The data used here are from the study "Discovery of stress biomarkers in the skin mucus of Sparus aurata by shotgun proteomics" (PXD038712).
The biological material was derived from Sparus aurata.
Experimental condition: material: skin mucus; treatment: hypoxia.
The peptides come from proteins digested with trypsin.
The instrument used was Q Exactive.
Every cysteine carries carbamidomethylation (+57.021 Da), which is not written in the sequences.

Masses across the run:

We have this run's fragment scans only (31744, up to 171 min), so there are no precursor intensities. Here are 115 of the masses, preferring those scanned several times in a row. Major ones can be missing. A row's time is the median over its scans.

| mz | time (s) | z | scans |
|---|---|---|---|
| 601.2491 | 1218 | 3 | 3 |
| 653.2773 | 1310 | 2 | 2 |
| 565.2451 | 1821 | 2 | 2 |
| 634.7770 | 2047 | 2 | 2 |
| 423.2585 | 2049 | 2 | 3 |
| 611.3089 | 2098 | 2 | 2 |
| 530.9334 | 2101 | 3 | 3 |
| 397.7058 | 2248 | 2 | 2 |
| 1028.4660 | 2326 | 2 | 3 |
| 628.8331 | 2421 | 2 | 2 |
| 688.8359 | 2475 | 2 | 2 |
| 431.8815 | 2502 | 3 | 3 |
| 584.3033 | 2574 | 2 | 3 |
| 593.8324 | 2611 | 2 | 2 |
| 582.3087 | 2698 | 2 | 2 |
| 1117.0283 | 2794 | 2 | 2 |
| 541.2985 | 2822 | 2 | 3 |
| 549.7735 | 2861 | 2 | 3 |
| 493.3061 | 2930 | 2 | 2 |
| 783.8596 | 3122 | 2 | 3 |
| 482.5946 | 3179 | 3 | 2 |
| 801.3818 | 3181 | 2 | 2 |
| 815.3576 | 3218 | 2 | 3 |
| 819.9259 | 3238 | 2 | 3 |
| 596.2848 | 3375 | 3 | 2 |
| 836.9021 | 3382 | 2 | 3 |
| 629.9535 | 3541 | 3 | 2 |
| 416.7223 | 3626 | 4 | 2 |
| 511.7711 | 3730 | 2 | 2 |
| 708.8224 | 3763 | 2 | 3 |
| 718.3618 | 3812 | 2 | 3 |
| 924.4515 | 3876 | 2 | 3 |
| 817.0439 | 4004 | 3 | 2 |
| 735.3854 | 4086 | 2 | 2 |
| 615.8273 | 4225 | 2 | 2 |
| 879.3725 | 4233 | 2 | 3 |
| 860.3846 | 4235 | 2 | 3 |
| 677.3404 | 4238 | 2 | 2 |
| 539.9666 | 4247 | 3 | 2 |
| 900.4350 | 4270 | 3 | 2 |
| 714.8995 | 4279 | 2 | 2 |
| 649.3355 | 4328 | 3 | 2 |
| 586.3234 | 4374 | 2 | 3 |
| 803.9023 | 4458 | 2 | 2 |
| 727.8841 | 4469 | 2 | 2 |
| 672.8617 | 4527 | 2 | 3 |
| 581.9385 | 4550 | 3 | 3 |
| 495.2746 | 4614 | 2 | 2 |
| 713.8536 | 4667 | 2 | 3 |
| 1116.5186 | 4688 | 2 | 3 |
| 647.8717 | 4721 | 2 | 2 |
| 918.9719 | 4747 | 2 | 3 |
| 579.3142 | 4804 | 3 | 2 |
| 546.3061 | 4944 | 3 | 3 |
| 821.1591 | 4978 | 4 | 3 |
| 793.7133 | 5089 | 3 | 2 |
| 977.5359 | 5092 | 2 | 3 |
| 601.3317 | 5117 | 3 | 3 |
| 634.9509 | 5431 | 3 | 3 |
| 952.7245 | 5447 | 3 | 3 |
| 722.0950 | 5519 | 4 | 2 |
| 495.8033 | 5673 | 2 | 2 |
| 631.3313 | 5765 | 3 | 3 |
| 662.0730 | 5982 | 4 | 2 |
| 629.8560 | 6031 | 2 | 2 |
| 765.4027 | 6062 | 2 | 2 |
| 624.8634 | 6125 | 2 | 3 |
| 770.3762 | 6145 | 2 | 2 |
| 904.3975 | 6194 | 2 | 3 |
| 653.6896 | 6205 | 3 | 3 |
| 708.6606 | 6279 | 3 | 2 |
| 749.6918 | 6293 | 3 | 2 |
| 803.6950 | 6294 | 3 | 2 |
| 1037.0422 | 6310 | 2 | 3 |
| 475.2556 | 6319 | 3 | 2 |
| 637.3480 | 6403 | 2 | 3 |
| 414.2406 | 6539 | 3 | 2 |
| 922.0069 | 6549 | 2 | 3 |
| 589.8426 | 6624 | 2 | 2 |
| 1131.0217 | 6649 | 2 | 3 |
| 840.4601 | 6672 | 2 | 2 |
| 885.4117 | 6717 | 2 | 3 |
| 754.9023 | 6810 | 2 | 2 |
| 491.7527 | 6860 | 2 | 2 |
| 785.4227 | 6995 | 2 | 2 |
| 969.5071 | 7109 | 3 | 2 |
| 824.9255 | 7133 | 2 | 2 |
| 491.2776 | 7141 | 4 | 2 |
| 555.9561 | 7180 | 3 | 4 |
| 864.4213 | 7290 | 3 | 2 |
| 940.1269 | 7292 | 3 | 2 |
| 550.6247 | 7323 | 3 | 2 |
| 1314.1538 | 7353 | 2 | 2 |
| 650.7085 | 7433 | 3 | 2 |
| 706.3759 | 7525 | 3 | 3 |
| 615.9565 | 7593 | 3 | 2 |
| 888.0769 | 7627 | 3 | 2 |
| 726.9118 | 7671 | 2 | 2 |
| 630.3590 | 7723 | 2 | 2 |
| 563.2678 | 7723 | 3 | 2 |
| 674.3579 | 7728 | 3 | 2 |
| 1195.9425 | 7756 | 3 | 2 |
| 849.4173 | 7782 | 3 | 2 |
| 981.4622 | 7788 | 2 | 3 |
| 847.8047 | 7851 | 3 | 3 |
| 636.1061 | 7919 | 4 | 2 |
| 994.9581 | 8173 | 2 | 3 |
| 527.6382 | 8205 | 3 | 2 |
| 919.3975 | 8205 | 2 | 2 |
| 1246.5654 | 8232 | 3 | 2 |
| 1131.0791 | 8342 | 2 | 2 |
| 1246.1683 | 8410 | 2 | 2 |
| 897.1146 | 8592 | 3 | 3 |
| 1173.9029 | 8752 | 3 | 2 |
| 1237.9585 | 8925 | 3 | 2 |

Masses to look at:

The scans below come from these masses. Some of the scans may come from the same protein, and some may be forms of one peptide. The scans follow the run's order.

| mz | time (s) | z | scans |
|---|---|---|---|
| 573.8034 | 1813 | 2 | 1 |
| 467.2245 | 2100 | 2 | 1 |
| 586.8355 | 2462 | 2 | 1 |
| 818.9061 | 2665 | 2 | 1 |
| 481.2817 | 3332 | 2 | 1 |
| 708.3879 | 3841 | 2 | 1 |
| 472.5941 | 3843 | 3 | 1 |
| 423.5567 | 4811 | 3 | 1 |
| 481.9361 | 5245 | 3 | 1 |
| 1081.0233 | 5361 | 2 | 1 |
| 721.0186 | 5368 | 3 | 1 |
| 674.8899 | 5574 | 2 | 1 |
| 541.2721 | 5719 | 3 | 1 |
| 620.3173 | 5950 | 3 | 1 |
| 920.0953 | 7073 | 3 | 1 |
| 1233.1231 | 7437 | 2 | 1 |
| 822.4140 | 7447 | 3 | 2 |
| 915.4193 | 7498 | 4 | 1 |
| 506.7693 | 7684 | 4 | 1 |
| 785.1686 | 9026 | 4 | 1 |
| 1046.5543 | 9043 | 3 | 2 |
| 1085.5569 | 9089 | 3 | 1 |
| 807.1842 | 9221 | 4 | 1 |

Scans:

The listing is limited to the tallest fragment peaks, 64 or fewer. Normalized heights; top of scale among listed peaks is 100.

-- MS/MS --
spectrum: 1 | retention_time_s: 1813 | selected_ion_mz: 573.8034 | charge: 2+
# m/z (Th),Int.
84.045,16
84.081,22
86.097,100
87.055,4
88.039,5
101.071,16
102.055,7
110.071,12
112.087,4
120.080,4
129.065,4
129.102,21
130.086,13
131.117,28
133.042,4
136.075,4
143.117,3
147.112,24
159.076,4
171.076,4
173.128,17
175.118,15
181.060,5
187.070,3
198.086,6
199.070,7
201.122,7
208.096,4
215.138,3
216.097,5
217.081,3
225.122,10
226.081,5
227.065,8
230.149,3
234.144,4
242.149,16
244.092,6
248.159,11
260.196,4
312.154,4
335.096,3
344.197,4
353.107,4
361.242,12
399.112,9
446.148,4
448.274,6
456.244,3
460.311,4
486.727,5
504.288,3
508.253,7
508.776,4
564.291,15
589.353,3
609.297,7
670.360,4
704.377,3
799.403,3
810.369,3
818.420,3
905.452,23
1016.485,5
What it could be:
1. LQSNDEVTIK | 99%
From: Trafficking from ER to golgi regulator (TFG, A0A671V126)
Fragment assignments: 84.045 [immonium E-H2O]; 84.081 [immonium K-NH3]; 86.097 [immonium L/I]; 87.055 [immonium N]; 88.039 [immonium D]; 101.071 [immonium Q]; 102.055 [immonium E]; 129.102 [y1-H2O]; 130.086 [y1-NH3]; 147.112 [y1]; 225.122 [b2-NH3]; 242.149 [b2]; 260.196 [y2]; 312.154 [b3-NH3]; 361.242 [y3]; 446.148 [internal SNDE]; 460.311 [y4]; 508.253 [y9-H2O++]; 589.353 [y5]; 704.377 [y6]; 818.420 [y7]; 905.452 [y8]; 1016.485 [y9-NH3]

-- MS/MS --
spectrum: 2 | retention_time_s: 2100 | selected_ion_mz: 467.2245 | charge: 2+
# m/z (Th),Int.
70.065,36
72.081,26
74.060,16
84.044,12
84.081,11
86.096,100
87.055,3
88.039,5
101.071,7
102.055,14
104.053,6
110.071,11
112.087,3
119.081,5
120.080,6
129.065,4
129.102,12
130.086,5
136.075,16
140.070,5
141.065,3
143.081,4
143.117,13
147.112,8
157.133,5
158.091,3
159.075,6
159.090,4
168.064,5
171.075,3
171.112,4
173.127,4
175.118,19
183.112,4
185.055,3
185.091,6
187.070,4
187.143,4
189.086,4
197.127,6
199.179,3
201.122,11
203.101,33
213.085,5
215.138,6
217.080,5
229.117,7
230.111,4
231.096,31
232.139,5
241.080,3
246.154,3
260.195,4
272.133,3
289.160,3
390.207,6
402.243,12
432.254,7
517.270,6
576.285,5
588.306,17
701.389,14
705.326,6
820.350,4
What it could be:
1. LDEWTNR | 99%
From: Leukocyte elastase inhibitor (SERPINB1, A0A671VW89)
Fragment assignments: 74.060 [immonium T]; 84.044 [immonium E-H2O]; 86.096 [immonium L/I]; 87.055 [immonium N]; 88.039 [immonium D]; 102.055 [immonium E]; 112.087 [immonium R-NH3]; 158.091 [y1-NH3]; 159.090 [immonium W]; 175.118 [y1]; 201.122 [a2]; 229.117 [b2]; 272.133 [y2-NH3]; 289.160 [y2]; 390.207 [y3]; 576.285 [y4]; 705.326 [y5]; 820.350 [y6]
Probably co-isolated: TEIADLNR, 2+, precursor 466.25. Ions: 231.096 [b2]; 402.243 [y3]; 517.270 [y4]; 588.306 [y5]; 701.389 [y6]

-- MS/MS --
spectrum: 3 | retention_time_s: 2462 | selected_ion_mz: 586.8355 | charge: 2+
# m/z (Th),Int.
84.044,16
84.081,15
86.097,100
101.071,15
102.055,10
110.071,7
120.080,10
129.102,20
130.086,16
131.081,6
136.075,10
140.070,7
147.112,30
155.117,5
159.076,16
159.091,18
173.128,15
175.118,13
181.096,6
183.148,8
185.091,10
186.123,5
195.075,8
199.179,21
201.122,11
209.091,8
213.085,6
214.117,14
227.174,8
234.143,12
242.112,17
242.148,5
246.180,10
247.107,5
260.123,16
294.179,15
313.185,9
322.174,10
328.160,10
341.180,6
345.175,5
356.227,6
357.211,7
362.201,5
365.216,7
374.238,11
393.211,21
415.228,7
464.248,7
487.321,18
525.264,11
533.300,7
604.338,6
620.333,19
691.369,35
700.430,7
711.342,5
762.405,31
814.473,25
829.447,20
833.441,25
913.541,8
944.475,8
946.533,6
What it could be:
1. TGTVNNVIQVK | 99%
From: Protein kinase, AMP-activated, beta 1 non-catalytic subunit, b (PRKAB1, A0A671U447)
Fragment assignments: 84.044 [immonium Q-NH3]; 84.081 [immonium K-NH3]; 86.097 [immonium L/I]; 101.071 [immonium Q]; 129.102 [y1-H2O]; 130.086 [y1-NH3]; 131.081 [a2]; 147.112 [y1]; 159.076 [b2]; 242.112 [b3-H2O]; 246.180 [y2]; 260.123 [b3]; 328.160 [internal VNN]; 341.180 [b4-H2O]; 356.227 [y3-H2O]; 357.211 [y3-NH3]; 374.238 [y3]; 487.321 [y4]; 700.430 [y6]; 814.473 [y7]; 913.541 [y8]

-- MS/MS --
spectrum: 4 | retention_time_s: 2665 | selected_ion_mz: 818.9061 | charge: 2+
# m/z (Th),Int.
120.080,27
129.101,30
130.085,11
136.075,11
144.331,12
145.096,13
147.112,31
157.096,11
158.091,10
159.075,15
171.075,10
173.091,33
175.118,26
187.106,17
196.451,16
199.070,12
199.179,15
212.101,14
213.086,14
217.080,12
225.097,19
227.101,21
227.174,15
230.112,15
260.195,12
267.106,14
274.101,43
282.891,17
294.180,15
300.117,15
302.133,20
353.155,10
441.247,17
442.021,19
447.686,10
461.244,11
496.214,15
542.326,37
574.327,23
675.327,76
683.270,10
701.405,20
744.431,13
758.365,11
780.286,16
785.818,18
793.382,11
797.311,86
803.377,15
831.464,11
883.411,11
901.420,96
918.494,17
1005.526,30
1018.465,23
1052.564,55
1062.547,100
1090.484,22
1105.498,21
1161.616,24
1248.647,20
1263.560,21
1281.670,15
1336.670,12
What it could be:
1. TAESSVGSSSAVLNTAR | 90%
From: KAT8 regulatory NSL complex subunit 1 (KANSL1, A0A671YBD3)
Fragment assignments: 145.096 [a2]; 158.091 [y1-NH3]; 173.091 [b2]; 175.118 [y1]; 302.133 [b3]; 461.244 [y4]; 574.327 [y5]; 744.431 [y7]; 831.464 [y8]; 918.494 [y9]; 1005.526 [y10]; 1062.547 [y11]; 1161.616 [y12]; 1248.647 [y13]
Probably co-isolated: SADVSASSGAWQAGEGR, 2+, precursor 818.37. Ions: 159.075 [b2]; 274.101 [b3]; 803.377 [y7]; 1018.465 [y10]; 1105.498 [y11]; 1263.560 [y13]

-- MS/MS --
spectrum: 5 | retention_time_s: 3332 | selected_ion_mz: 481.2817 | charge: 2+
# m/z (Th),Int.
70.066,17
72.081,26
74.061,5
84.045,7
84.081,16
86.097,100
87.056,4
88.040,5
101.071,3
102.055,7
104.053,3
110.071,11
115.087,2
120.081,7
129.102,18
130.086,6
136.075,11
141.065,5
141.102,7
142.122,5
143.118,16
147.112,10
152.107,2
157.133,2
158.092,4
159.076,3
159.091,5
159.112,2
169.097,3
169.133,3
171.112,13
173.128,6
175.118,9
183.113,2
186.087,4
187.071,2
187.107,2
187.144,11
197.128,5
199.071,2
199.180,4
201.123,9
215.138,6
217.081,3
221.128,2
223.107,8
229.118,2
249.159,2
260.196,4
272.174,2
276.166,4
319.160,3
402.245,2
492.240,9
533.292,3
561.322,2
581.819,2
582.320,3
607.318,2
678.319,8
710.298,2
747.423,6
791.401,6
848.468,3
What it could be:
1. LTSVDSVLK | 99%
From: Nck-associated protein 1 (NCKAP1, A0A671VT59)
Fragment assignments: 72.081 [immonium V]; 74.061 [immonium T]; 84.081 [immonium K-NH3]; 86.097 [immonium L/I]; 88.040 [immonium D]; 129.102 [y1-H2O]; 130.086 [y1-NH3]; 147.112 [y1]; 187.144 [a2]; 197.128 [b2-H2O]; 215.138 [b2]; 260.196 [y2]; 561.322 [y5]; 747.423 [y7]; 848.468 [y8]

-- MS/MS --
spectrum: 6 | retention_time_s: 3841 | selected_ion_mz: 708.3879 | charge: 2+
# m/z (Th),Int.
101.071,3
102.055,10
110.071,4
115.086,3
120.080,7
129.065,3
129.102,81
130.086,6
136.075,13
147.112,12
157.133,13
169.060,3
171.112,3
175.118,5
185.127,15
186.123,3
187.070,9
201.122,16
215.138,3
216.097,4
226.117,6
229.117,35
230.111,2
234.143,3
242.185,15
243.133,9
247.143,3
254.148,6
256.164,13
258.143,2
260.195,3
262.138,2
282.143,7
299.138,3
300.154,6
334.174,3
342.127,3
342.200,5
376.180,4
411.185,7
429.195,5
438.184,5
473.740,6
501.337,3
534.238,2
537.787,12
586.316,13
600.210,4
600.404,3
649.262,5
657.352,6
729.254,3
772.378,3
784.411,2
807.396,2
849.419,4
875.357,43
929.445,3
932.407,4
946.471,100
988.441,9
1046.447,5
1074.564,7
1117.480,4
What it could be:
1. DLLKPGTVNAMTR | 90%
From: Leukocyte elastase inhibitor (SERPINB1, A0A671VW89)
Fragment assignments: 175.118 [y1]; 201.122 [a2]; 229.117 [b2]; 258.143 [internal GTV]; 342.200 [b3]; 473.740 [y9++]; 537.787 [y10++]; 849.419 [y8]; 929.445 [y9-NH3]; 946.471 [y9]; 1074.564 [y10]
Probably co-isolated: EGLELPEDEEEK, 2+, precursor 708.82. Ions: 147.112 [y1]; 187.070 [b2]; 300.154 [b3]; 429.195 [b4]; 534.238 [y4]; 649.262 [y5]; 875.357 [y7]; 988.441 [y8]; 1117.480 [y9]

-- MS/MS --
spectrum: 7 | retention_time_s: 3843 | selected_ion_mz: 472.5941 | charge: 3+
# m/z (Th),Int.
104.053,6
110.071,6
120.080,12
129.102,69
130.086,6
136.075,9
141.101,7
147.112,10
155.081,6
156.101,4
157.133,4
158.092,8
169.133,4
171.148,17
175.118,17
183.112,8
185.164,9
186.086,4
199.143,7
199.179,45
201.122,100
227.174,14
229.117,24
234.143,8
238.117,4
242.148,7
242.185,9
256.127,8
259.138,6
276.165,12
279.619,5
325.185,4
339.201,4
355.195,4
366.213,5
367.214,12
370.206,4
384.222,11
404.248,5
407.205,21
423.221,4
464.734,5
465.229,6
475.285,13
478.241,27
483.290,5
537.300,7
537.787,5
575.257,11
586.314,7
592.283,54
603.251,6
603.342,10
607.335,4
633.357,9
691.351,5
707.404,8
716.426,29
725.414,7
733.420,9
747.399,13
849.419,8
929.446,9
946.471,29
Same neutral mass as scan 6, at another charge and at about the same time. The peaks in common include that scan's b2, y1, y8, y9 and y10++.
What it could be:
1. DLLKPGTVNAMTR | 99%
From: Leukocyte elastase inhibitor (SERPINB1, A0A671VW89)
Fragment assignments: 104.053 [immonium M]; 155.081 [internal PG]; 158.092 [y1-NH3]; 175.118 [y1]; 186.086 [internal NA]; 201.122 [a2]; 229.117 [b2]; 238.117 [internal PGT-H2O]; 242.185 [internal LK]; 256.127 [internal PGT]; 259.138 [y2-NH3]; 276.165 [y2]; 355.195 [internal PGTV]; 384.222 [internal KPGT]; 407.205 [y3]; 464.734 [y9-H2O++]; 465.229 [y9-NH3++]; 478.241 [y4]; 537.787 [y10++]; 575.257 [y5-NH3]; 592.283 [y5]; 691.351 [y6]; 707.404 [b7-H2O]; 725.414 [b7]; 849.419 [y8]; 929.446 [y9-NH3]; 946.471 [y9]
Probably co-isolated: LIIQAGISK, 2+, precursor 471.80. Ions: 147.112 [y1]; 227.174 [b2]; 234.143 [y2]; 404.248 [y4]; 475.285 [y5]; 603.342 [y6]; 716.426 [y7]

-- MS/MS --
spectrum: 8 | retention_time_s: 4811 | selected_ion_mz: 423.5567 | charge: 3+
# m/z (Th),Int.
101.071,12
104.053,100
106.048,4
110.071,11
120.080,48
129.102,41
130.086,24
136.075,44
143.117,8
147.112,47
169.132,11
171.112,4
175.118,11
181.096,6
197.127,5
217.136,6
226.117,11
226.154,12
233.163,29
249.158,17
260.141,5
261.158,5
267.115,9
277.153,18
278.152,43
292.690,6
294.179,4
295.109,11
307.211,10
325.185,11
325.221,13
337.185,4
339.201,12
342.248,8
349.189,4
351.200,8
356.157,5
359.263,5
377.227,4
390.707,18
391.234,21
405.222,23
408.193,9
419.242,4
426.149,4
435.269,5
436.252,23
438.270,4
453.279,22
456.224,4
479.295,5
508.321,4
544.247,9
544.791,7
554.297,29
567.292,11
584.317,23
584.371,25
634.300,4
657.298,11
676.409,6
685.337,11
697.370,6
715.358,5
What it could be:
1. KPVQMMYLMK | 99%
From: Leukocyte elastase inhibitor (SERPINB1, A0A671VW89)
Fragment assignments: 101.071 [immonium Q]; 104.053 [immonium M]; 129.102 [y1-H2O]; 130.086 [y1-NH3]; 136.075 [immonium Y]; 147.112 [y1]; 169.132 [internal PV-CO]; 197.127 [internal PV]; 226.154 [b2]; 249.158 [internal YL-CO]; 260.141 [y2-H2O]; 267.115 [internal MY-CO]; 277.153 [internal YL]; 278.152 [y2]; 295.109 [internal MY]; 307.211 [b3-H2O]; 325.185 [internal PVQ]; 325.221 [b3]; 391.234 [y3]; 408.193 [internal MYL]; 426.149 [internal MMY]; 435.269 [b4-H2O]; 436.252 [b4-NH3]; 453.279 [b4]; 456.224 [internal PVQM]; 554.297 [y4]; 567.292 [b5-NH3]; 584.317 [b5]; 685.337 [y5]; 715.358 [b6]

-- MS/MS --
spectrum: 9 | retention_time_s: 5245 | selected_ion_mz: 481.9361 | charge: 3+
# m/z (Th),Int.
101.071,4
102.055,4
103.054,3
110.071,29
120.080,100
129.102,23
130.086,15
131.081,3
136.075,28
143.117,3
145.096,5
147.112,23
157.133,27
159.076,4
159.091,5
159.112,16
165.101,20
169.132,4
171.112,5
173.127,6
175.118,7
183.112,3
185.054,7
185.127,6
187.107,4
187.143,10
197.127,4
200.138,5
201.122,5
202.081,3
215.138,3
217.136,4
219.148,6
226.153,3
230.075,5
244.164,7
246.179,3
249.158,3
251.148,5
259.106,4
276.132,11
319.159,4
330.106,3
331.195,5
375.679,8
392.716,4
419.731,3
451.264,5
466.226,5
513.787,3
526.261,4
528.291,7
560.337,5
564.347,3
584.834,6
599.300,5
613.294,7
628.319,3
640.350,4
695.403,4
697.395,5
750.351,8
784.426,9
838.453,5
What it could be:
1. FQLGTLSHSLNVK | 99%
From: AP-3 complex subunit beta (AP3B1, A0A671V2W2)
Fragment assignments: 101.071 [immonium Q]; 110.071 [immonium H]; 120.080 [immonium F]; 129.102 [y1-H2O]; 130.086 [y1-NH3]; 131.081 [internal GT-CO]; 143.117 [internal LG-CO]; 147.112 [y1]; 159.076 [internal GT]; 171.112 [internal LG]; 173.127 [internal LS-CO]; 183.112 [internal LS-H2O]; 187.143 [internal TL-CO]; 197.127 [internal TL-H2O]; 201.122 [internal LS]; 215.138 [internal TL]; 246.179 [y2]; 259.106 [b2-NH3]; 276.132 [b2]; 392.716 [y7++]; 528.291 [y10++]; 560.337 [y5]; 584.834 [y11++]; 697.395 [y6]; 784.426 [y7]
Probably co-isolated: DNYSTIHFFGDK, 3+, precursor 481.89. Ions: 230.075 [b2]; 319.159 [y3]; 466.226 [y4]; 613.294 [y5]; 750.351 [y6]

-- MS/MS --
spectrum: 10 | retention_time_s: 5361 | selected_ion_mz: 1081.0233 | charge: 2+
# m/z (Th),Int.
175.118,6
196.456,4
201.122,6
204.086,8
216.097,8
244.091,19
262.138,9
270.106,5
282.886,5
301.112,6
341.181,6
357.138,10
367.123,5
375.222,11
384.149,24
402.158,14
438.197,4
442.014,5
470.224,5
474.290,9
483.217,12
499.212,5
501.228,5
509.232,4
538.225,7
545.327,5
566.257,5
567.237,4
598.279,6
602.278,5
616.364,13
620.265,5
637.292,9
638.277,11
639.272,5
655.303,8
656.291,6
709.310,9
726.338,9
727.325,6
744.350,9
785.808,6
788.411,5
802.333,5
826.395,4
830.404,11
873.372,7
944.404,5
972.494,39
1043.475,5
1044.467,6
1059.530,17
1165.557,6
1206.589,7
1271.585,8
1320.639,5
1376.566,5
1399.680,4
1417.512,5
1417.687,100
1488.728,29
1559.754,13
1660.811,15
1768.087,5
What it could be:
1. NEGTVTAAPNFSPSGDAAVLDK | 99%
From: Annexin (ANXA1, A0A671W6F6)
Fragment assignments: 201.122 [internal TV]; 216.097 [a2]; 244.091 [b2]; 262.138 [y2]; 301.112 [b3]; 341.181 [internal TAAP]; 357.138 [internal PSGD]; 375.222 [y3]; 384.149 [b4-H2O]; 402.158 [b4]; 474.290 [y4]; 483.217 [b5-H2O]; 499.212 [internal PSGDAA]; 501.228 [b5]; 545.327 [y5]; 602.278 [b6]; 616.364 [y6]; 655.303 [b7-H2O]; 656.291 [b7-NH3]; 726.338 [b8-H2O]; 727.325 [b8-NH3]; 744.350 [b8]; 788.411 [y8]; 972.494 [y10]; 1059.530 [y11]; 1206.589 [y12]; 1320.639 [y13]; 1399.680 [y14-H2O]; 1417.687 [y14]; 1488.728 [y15]; 1559.754 [y16]; 1660.811 [y17]

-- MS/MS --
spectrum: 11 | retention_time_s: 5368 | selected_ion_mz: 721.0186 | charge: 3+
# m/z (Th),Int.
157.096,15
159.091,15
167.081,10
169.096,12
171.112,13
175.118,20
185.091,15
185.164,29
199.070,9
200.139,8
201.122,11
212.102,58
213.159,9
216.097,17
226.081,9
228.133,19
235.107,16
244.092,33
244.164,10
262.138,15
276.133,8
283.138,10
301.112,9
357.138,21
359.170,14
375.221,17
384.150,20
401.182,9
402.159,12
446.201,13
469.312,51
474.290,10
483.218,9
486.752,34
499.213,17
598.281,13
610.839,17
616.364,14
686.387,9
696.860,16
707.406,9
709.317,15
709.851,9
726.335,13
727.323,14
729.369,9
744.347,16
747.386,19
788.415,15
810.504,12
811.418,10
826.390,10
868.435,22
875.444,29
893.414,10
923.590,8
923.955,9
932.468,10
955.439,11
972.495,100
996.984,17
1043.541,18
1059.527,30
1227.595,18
Same neutral mass as scan 10, in a different charge state and at about the same time. Recurring here: that scan's b8, y2, y3, y4, y6, y8, y10 and y11.
What it could be:
1. NEGTVTAAPNFSPSGDAAVLDK | 99%
From: Annexin (ANXA1, A0A671W6F6)
Fragment assignments: 216.097 [a2]; 226.081 [b2-H2O]; 244.092 [b2]; 262.138 [y2]; 283.138 [internal APN]; 301.112 [b3]; 357.138 [internal PSGD]; 359.170 [internal PNF]; 375.221 [y3]; 384.150 [b4-H2O]; 402.159 [b4]; 446.201 [internal PNFS]; 474.290 [y4]; 483.218 [b5-H2O]; 486.752 [y10++]; 499.213 [internal PSGDAA]; 616.364 [y6]; 726.335 [b8-H2O]; 727.323 [b8-NH3]; 744.347 [b8]; 788.415 [y8]; 875.444 [y9]; 955.439 [b10]; 972.495 [y10]; 1059.527 [y11]

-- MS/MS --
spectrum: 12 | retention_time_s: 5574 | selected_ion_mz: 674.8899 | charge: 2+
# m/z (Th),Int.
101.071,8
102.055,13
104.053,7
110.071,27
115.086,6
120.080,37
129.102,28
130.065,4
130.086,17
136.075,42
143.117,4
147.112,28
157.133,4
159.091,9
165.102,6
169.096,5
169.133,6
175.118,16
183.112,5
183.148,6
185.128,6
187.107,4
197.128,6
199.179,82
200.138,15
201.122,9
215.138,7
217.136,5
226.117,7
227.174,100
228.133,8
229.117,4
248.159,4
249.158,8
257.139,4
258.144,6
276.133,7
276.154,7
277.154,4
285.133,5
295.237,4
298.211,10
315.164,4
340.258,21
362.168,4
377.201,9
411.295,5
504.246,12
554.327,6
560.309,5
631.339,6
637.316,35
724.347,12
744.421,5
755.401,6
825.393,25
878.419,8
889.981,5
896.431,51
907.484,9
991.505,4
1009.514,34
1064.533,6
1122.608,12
What it could be:
1. LLIIATSPYTEK | 99%
From: RuvB-like helicase (RUVBL2, A0A671U7G8)
Fragment assignments: 102.055 [immonium E]; 129.102 [y1-H2O]; 130.086 [y1-NH3]; 136.075 [immonium Y]; 147.112 [y1]; 157.133 [internal IA-CO]; 185.128 [internal IA]; 199.179 [a2]; 227.174 [b2]; 258.144 [y2-H2O]; 276.154 [y2]; 298.211 [internal IIA]; 340.258 [b3]; 362.168 [internal PYT]; 377.201 [y3]; 411.295 [internal LIIA]; 637.316 [y5]; 724.347 [y6]; 825.393 [y7]; 878.419 [y8-H2O]; 896.431 [y8]; 991.505 [y9-H2O]; 1009.514 [y9]; 1122.608 [y10]

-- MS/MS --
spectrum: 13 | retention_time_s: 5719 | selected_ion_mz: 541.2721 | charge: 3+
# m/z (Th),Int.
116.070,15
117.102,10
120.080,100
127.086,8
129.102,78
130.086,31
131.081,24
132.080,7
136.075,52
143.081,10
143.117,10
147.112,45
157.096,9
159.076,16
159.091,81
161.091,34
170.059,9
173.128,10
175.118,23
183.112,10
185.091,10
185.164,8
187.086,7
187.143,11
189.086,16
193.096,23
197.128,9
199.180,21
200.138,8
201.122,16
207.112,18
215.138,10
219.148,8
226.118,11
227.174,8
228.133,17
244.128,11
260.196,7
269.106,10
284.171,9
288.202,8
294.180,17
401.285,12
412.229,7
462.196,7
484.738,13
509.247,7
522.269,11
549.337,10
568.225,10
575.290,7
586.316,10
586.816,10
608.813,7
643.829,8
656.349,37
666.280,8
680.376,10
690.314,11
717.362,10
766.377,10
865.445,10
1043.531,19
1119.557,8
What it could be:
1. TSFDKPEHMAALFK | 99%
From: Nck-associated protein 1 (NCKAP1, A0A671VT59)
Fragment assignments: 120.080 [immonium F]; 129.102 [y1-H2O]; 130.086 [y1-NH3]; 147.112 [y1]; 161.091 [a2]; 189.086 [b2]; 294.180 [y2]; 522.269 [y9++]; 549.337 [y5]; 586.316 [y10++]; 586.816 [y10++ 13C]; 643.829 [y11++]; 680.376 [y6]; 717.362 [y12++]; 1043.531 [y9]

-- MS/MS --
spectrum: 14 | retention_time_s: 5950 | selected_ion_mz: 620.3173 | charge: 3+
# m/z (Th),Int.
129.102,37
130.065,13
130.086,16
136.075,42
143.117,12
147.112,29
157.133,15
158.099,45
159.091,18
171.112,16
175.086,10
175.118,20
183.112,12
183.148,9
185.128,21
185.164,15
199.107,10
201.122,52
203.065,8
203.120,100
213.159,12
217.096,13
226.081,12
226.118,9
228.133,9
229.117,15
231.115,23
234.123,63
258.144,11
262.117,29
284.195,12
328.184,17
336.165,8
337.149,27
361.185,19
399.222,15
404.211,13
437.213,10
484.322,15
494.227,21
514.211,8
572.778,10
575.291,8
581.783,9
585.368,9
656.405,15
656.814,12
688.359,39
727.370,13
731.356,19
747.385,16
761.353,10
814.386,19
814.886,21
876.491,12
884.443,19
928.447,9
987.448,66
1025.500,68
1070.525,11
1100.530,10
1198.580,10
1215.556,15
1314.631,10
What it could be:
1. NFVAIVDLPEGEHQYK | 99%
From: Protein kinase, AMP-activated, beta 1 non-catalytic subunit, b (PRKAB1, A0A671U447)
Fragment assignments: 129.102 [y1-H2O]; 130.086 [y1-NH3]; 136.075 [immonium Y]; 147.112 [y1]; 234.123 [a2]; 262.117 [b2]; 284.195 [internal VAI]; 328.184 [internal IVD]; 361.185 [b3]; 399.222 [internal AIVD]; 494.227 [y8++]; 575.291 [y4]; 761.353 [y6]; 987.448 [y8]; 1100.530 [y9]; 1215.556 [y10]; 1314.631 [y11]
Probably co-isolated: MVSDINGAWHTLEGAEK, 3+, precursor 619.96. Ions: 231.115 [b2]; 404.211 [y4]; 747.385 [y7]; 884.443 [y8]; 1070.525 [y9]; 1198.580 [y11]

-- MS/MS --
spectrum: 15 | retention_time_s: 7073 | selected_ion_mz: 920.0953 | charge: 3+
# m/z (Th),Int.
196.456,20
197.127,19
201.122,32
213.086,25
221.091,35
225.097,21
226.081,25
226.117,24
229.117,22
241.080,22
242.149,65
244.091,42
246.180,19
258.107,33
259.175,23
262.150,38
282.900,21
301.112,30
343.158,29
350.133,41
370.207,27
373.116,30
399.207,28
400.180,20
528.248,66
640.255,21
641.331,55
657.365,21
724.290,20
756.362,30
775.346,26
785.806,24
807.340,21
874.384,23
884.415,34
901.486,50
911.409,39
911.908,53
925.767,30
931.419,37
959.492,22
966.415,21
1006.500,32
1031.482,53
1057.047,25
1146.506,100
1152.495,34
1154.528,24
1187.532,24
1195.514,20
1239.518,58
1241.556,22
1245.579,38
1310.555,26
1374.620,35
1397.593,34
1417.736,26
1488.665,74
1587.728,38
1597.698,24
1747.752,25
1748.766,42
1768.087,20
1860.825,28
What it could be:
1. AGLQEGDQVLCVNEVDFQDIEHSR | 99%
From: PDZ domain-containing protein 11 (PDZD11, A0A671UMF7)
Fragment assignments: 242.149 [b3]; 262.150 [y2]; 301.112 [internal GDQ]; 343.158 [internal DQV]; 370.207 [b4]; 399.207 [y3]; 400.180 [internal GDQV]; 528.248 [y4]; 641.331 [y5]; 756.362 [y6]; 874.384 [y14++]; 884.415 [y7]; 1031.482 [y8]; 1146.506 [y9]; 1245.579 [y10]; 1374.620 [y11]; 1488.665 [y12]; 1587.728 [y13]; 1747.752 [y14]; 1748.766 [y14 13C]; 1860.825 [y15]

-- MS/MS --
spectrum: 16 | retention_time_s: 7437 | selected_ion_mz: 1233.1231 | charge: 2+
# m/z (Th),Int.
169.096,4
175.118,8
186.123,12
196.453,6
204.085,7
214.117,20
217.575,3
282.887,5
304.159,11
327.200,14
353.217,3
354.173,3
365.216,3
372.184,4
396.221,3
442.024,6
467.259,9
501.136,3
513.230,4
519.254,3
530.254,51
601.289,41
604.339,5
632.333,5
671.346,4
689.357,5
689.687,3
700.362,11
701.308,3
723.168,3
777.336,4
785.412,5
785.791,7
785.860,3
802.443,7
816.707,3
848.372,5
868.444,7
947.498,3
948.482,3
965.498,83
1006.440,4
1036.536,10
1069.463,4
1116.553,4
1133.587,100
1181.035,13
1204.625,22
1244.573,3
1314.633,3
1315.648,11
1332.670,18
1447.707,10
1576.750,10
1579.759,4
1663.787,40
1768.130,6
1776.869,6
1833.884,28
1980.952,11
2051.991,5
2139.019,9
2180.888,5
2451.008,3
What it could be:
1. NVISAFGLSEDQAPAPPAVAPEER | 99%
From: Trafficking from ER to golgi regulator (TFG, A0A671V126)
Fragment assignments: 169.096 [internal AP]; 175.118 [y1]; 186.123 [a2]; 214.117 [b2]; 304.159 [y2]; 327.200 [b3]; 365.216 [internal PPAV]; 396.221 [b4-H2O]; 467.259 [b5-H2O]; 513.230 [y4-NH3]; 530.254 [y4]; 601.289 [y5]; 604.339 [a6]; 632.333 [b6]; 671.346 [b7-H2O]; 689.357 [b7]; 700.362 [y6]; 785.412 [b8-NH3]; 802.443 [b8]; 868.444 [y8]; 965.498 [y9]; 1036.536 [y10]; 1116.553 [y11-NH3]; 1133.587 [y11]; 1204.625 [y12]; 1244.573 [b12-NH3]; 1314.633 [b13-H2O]; 1315.648 [y13-NH3]; 1332.670 [y13]; 1447.707 [y14]; 1576.750 [y15]; 1579.759 [b16-H2O]; 1663.787 [y16]; 1776.869 [y17]; 1833.884 [y18]; 1980.952 [y19]; 2051.991 [y20]; 2139.019 [y21]

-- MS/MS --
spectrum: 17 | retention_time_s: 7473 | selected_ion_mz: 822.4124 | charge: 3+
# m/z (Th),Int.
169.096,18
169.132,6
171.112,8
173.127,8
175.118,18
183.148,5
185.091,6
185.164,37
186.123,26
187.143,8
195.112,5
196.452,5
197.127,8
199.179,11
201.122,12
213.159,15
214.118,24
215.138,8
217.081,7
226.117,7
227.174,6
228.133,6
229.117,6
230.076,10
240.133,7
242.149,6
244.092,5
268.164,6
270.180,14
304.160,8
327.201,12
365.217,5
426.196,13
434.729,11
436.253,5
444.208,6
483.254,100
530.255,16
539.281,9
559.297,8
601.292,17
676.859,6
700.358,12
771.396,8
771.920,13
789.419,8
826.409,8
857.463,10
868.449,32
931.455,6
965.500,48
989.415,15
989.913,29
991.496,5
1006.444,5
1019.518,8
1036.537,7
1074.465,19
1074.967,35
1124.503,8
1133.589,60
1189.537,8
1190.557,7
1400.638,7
Same neutral mass as scan 16, in a different charge state. The peaks in common include scan 16's y2, y4, y5, y6, y8, y9, y10 and y11.
What it could be:
1. NVISAFGLSEDQAPAPPAVAPEER | 99%
From: Trafficking from ER to golgi regulator (TFG, A0A671V126)
Fragment assignments: 169.096 [internal AP]; 171.112 [internal GL]; 173.127 [internal IS-CO]; 175.118 [y1]; 185.164 [internal VI-CO]; 186.123 [a2]; 195.112 [internal PP]; 201.122 [internal IS]; 213.159 [internal VI]; 214.118 [b2]; 217.081 [internal SE]; 240.133 [internal APA]; 242.149 [internal AVA]; 244.092 [internal DQ]; 268.164 [internal PAV]; 304.160 [y2]; 327.201 [b3]; 365.217 [internal PPAV]; 434.729 [y8++]; 436.253 [internal PPAVA]; 483.254 [y9++]; 530.255 [y4]; 601.292 [y5]; 700.358 [y6]; 771.396 [y7]; 868.449 [y8]; 965.500 [y9]; 1019.518 [y10-NH3]; 1036.537 [y10]; 1133.589 [y11]

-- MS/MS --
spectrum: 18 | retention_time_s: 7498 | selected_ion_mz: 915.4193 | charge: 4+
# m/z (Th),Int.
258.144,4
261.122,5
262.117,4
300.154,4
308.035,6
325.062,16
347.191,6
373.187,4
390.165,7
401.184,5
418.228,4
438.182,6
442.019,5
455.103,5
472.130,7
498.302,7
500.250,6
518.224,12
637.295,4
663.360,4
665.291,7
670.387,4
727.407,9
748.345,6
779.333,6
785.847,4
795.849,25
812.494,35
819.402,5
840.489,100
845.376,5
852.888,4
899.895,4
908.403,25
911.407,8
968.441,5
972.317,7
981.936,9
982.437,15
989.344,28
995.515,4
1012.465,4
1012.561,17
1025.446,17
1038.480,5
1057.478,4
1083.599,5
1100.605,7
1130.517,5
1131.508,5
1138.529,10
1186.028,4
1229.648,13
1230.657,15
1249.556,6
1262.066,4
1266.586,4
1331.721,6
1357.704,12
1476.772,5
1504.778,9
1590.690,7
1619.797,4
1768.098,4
What it could be:
1. ACVENGAHHIDISGEPQFLEGMQLNYNSEAAEK | 90%
From: Saccharopine dehydrogenase-like oxidoreductase (SCCPDH, A0A671UW85)
Fragment assignments: 258.144 [y2-H2O]; 300.154 [internal LEG]; 347.191 [y3]; 373.187 [internal PQF]; 418.228 [y4]; 748.345 [y7]; 795.849 [b15++]; 899.895 [b17-NH3++]; 908.403 [b17++]; 911.407 [y8]; 981.936 [b18++]; 982.437 [b18++ 13C]; 1025.446 [y9]; 1038.480 [b19++]; 1131.508 [b21++]; 1138.529 [y10]; 1249.556 [y11-NH3]; 1266.586 [y11]; 1590.690 [b15]

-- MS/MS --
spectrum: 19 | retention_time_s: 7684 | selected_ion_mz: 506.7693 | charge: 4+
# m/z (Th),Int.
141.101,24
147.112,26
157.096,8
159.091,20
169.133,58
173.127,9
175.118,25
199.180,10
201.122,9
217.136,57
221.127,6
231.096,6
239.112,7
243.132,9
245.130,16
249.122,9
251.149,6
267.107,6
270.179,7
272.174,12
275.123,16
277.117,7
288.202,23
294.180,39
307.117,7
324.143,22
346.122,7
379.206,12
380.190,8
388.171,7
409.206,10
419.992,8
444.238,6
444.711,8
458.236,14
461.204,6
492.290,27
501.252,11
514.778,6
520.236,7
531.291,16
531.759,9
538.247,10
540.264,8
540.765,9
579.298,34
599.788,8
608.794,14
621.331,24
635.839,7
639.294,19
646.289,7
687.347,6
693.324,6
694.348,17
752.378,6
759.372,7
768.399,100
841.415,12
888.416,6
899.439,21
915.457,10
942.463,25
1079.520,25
What it could be: none found

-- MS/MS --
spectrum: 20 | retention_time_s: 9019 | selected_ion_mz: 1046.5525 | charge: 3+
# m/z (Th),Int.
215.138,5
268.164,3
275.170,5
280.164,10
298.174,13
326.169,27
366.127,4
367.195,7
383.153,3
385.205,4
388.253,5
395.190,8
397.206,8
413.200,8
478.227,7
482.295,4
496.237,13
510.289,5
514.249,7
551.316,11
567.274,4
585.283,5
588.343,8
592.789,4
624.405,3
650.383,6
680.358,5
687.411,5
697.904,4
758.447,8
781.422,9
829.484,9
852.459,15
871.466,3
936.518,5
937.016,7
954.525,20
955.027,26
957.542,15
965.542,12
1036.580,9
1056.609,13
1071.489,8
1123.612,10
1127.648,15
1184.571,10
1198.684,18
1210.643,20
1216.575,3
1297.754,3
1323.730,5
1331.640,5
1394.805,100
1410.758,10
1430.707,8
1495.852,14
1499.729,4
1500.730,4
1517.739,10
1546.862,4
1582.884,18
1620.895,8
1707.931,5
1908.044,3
What it could be:
1. TLSEEKPDGNIFVSPLSISSALAMVYLGAK | 99%
From: Leukocyte elastase inhibitor (SERPINB1, A0A671VW89)
Fragment assignments: 215.138 [b2]; 275.170 [y3]; 280.164 [internal SPL-H2O]; 298.174 [internal SPL]; 385.205 [internal SPLS]; 388.253 [y4]; 413.200 [b4-H2O]; 551.316 [y5]; 592.789 [b11++]; 650.383 [y6]; 781.422 [y7]; 852.459 [y8]; 965.542 [y9]; 1036.580 [y10]; 1071.489 [b10]; 1123.612 [y11]; 1184.571 [b11]; 1210.643 [y12]; 1323.730 [y13]; 1331.640 [b12]; 1410.758 [y14]; 1430.707 [b13]; 1499.729 [b14-H2O]; 1500.730 [b14-H2O 13C]; 1517.739 [b14]; 1620.895 [y16]; 1707.931 [y17]

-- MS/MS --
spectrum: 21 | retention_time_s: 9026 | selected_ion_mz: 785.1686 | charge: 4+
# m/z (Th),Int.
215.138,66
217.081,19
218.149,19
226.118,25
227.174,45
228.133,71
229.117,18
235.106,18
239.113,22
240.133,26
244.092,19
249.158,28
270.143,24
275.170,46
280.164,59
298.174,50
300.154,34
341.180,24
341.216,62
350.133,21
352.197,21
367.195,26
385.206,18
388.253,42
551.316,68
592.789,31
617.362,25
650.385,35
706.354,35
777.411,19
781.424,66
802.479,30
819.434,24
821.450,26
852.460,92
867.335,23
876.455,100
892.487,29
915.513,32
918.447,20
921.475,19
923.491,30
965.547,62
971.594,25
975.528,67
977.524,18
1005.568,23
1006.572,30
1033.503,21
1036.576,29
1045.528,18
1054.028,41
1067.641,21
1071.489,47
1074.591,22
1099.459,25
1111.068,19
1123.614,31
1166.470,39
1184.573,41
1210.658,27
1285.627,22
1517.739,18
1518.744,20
The same neutral mass as scan 20, in a different charge state and at about the same time. The peaks in common include that scan's y4, y5, y6, y7, y8, y9, y10 and y11.
What it could be:
1. TLSEEKPDGNIFVSPLSISSALAMVYLGAK | 99%
From: Leukocyte elastase inhibitor (SERPINB1, A0A671VW89)
Fragment assignments: 215.138 [b2]; 218.149 [y2]; 275.170 [y3]; 280.164 [internal SPL-H2O]; 298.174 [internal SPL]; 341.180 [internal KPD]; 385.206 [internal SPLS]; 388.253 [y4]; 551.316 [y5]; 592.789 [b11++]; 650.385 [y6]; 781.424 [y7]; 852.460 [y8]; 965.547 [y9]; 1036.576 [y10]; 1071.489 [b10]; 1123.614 [y11]; 1184.573 [b11]; 1517.739 [b14]; 1518.744 [b14 13C]

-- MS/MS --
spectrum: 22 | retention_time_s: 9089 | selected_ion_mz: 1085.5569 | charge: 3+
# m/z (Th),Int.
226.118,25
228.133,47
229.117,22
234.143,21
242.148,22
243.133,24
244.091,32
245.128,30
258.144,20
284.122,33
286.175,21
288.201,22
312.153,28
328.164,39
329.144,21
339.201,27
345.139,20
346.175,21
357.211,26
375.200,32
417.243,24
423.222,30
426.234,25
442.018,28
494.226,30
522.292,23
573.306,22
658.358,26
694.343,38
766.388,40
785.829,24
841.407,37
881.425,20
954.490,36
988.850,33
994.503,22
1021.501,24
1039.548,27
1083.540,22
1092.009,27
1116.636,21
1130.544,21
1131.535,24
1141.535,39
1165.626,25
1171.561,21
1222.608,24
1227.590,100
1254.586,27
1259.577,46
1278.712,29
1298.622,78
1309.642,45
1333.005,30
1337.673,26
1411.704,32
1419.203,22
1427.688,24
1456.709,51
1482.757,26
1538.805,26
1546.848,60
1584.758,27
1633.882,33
What it could be:
1. TAIAMGIAQSLGPDTPFTALAGSEIFSLEMSK | 90%
From: RuvB-like helicase (RUVBL2, A0A671U7G8)
Fragment assignments: 234.143 [y2]; 242.148 [internal GIA]; 258.144 [internal SLG]; 286.175 [b3]; 328.164 [internal TPF-H2O]; 339.201 [b4-H2O]; 345.139 [internal AGSE]; 346.175 [internal TPF]; 357.211 [b4]; 494.226 [y4]; 658.358 [b7]; 694.343 [y6]; 841.407 [y7]; 954.490 [y8]; 1039.548 [b11-H2O]; 1083.540 [y9]; 1227.590 [y11]; 1298.622 [y12]; 1309.642 [b14-NH3]; 1411.704 [y13]; 1482.757 [y14]

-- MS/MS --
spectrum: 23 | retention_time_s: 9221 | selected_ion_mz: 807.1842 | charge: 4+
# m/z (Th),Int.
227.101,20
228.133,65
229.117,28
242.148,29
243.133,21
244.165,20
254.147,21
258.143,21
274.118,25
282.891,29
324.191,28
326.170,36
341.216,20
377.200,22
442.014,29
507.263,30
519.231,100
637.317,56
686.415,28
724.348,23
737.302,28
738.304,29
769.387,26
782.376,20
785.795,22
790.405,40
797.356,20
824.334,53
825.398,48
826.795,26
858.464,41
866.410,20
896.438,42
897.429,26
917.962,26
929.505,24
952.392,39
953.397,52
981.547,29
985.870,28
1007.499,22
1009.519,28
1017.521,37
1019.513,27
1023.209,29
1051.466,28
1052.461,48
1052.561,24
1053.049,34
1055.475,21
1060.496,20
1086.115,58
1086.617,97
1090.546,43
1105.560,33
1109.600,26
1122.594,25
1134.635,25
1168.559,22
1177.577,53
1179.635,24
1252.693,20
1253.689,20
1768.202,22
Relative to scan 12, this peptide measures about 1876.94 Da heavier. Shared peaks include that scan's y3, y5, y6, y7, y8, y9 and y10.
What it could be:
1. GTNYQSPHGIPIDLLDRLLIIATSPYTEK | 90%
From: RuvB-like helicase (RUVBL2, A0A671U7G8)
Fragment assignments: 258.143 [y2-H2O]; 326.170 [internal PID]; 377.200 [y3]; 637.317 [y5]; 724.348 [y6]; 825.398 [y7]; 826.795 [y22+++]; 896.438 [y8]; 1009.519 [y9]; 1023.209 [y27+++]; 1052.561 [b19++]; 1055.475 [b10]; 1086.115 [y19++]; 1086.617 [y19++ 13C]; 1105.560 [y10-NH3]; 1122.594 [y10]
Probably co-isolated: ADTNLGNILLNIIVQSSMPCSR, 3+, precursor 806.08. Ions: 519.231 [y4]; 737.302 [y6]; 824.334 [y7]; 952.392 [y8]; 1051.466 [y9]

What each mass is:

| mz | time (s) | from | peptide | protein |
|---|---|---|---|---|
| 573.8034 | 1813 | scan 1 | LQSNDEVTIK | TFG |
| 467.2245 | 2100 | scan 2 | LDEWTNR | SERPINB1 |
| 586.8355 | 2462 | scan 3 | TGTVNNVIQVK | PRKAB1 |
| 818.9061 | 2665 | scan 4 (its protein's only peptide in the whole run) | TAESSVGSSSAVLNTAR | KANSL1 (rests on one peptide) |
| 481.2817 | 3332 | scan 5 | LTSVDSVLK | NCKAP1 |
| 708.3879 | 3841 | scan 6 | DLLKPGTVNAMTR | SERPINB1 |
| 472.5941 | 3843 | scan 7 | DLLKPGTVNAMTR | SERPINB1 |
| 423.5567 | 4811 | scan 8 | KPVQMMYLMK | SERPINB1 |
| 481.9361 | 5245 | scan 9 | FQLGTLSHSLNVK | AP3B1 |
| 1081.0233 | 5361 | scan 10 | NEGTVTAAPNFSPSGDAAVLDK | ANXA1 |
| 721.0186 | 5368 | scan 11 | NEGTVTAAPNFSPSGDAAVLDK | ANXA1 |
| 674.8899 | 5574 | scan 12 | LLIIATSPYTEK | RUVBL2 |
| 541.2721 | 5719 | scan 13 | TSFDKPEHMAALFK | NCKAP1 |
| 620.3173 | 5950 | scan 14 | NFVAIVDLPEGEHQYK | PRKAB1 |
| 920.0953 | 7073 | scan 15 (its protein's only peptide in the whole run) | AGLQEGDQVLCVNEVDFQDIEHSR | PDZD11 (rests on one peptide) |
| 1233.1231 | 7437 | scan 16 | NVISAFGLSEDQAPAPPAVAPEER | TFG |
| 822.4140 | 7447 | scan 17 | NVISAFGLSEDQAPAPPAVAPEER | TFG |
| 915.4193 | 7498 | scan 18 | ACVENGAHHIDISGEPQFLEGMQLNYNSEAAEK | SCCPDH |
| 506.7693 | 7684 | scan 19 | unlabelled | - |
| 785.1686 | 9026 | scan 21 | TLSEEKPDGNIFVSPLSISSALAMVYLGAK | SERPINB1 |
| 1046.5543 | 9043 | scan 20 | TLSEEKPDGNIFVSPLSISSALAMVYLGAK | SERPINB1 |
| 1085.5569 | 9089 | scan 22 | TAIAMGIAQSLGPDTPFTALAGSEIFSLEMSK | RUVBL2 |
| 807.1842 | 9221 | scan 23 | GTNYQSPHGIPIDLLDRLLIIATSPYTEK | RUVBL2 |

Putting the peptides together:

- Scans 1, 16 and 17: 2 peptides of Trafficking from ER to golgi regulator (TFG, A0A671V126). These scans cover residues 48-57 and 181-204 of its 418 residues.
- Scans 2, 6, 7, 8, 20 and 21: 4 peptides of Leukocyte elastase inhibitor (SERPINB1, A0A671VW89). These scans cover residues 75-104, 203-215, 250-259 and 312-318 of its 437 residues.
- Scans 3 and 14: 2 peptides of Protein kinase, AMP-activated, beta 1 non-catalytic subunit, b (PRKAB1, A0A671U447). These scans cover residues 115-130 and 150-160 of its 274 residues.
- Scans 5 and 13: 2 peptides of Nck-associated protein 1 (NCKAP1, A0A671VT59). These scans cover residues 888-901 and 903-911 of its 1134 residues.
- Scans 12, 22 and 23: 3 peptides of RuvB-like helicase (RUVBL2, A0A671U7G8). These scans cover residues 86-117 and 339-367 of its 465 residues.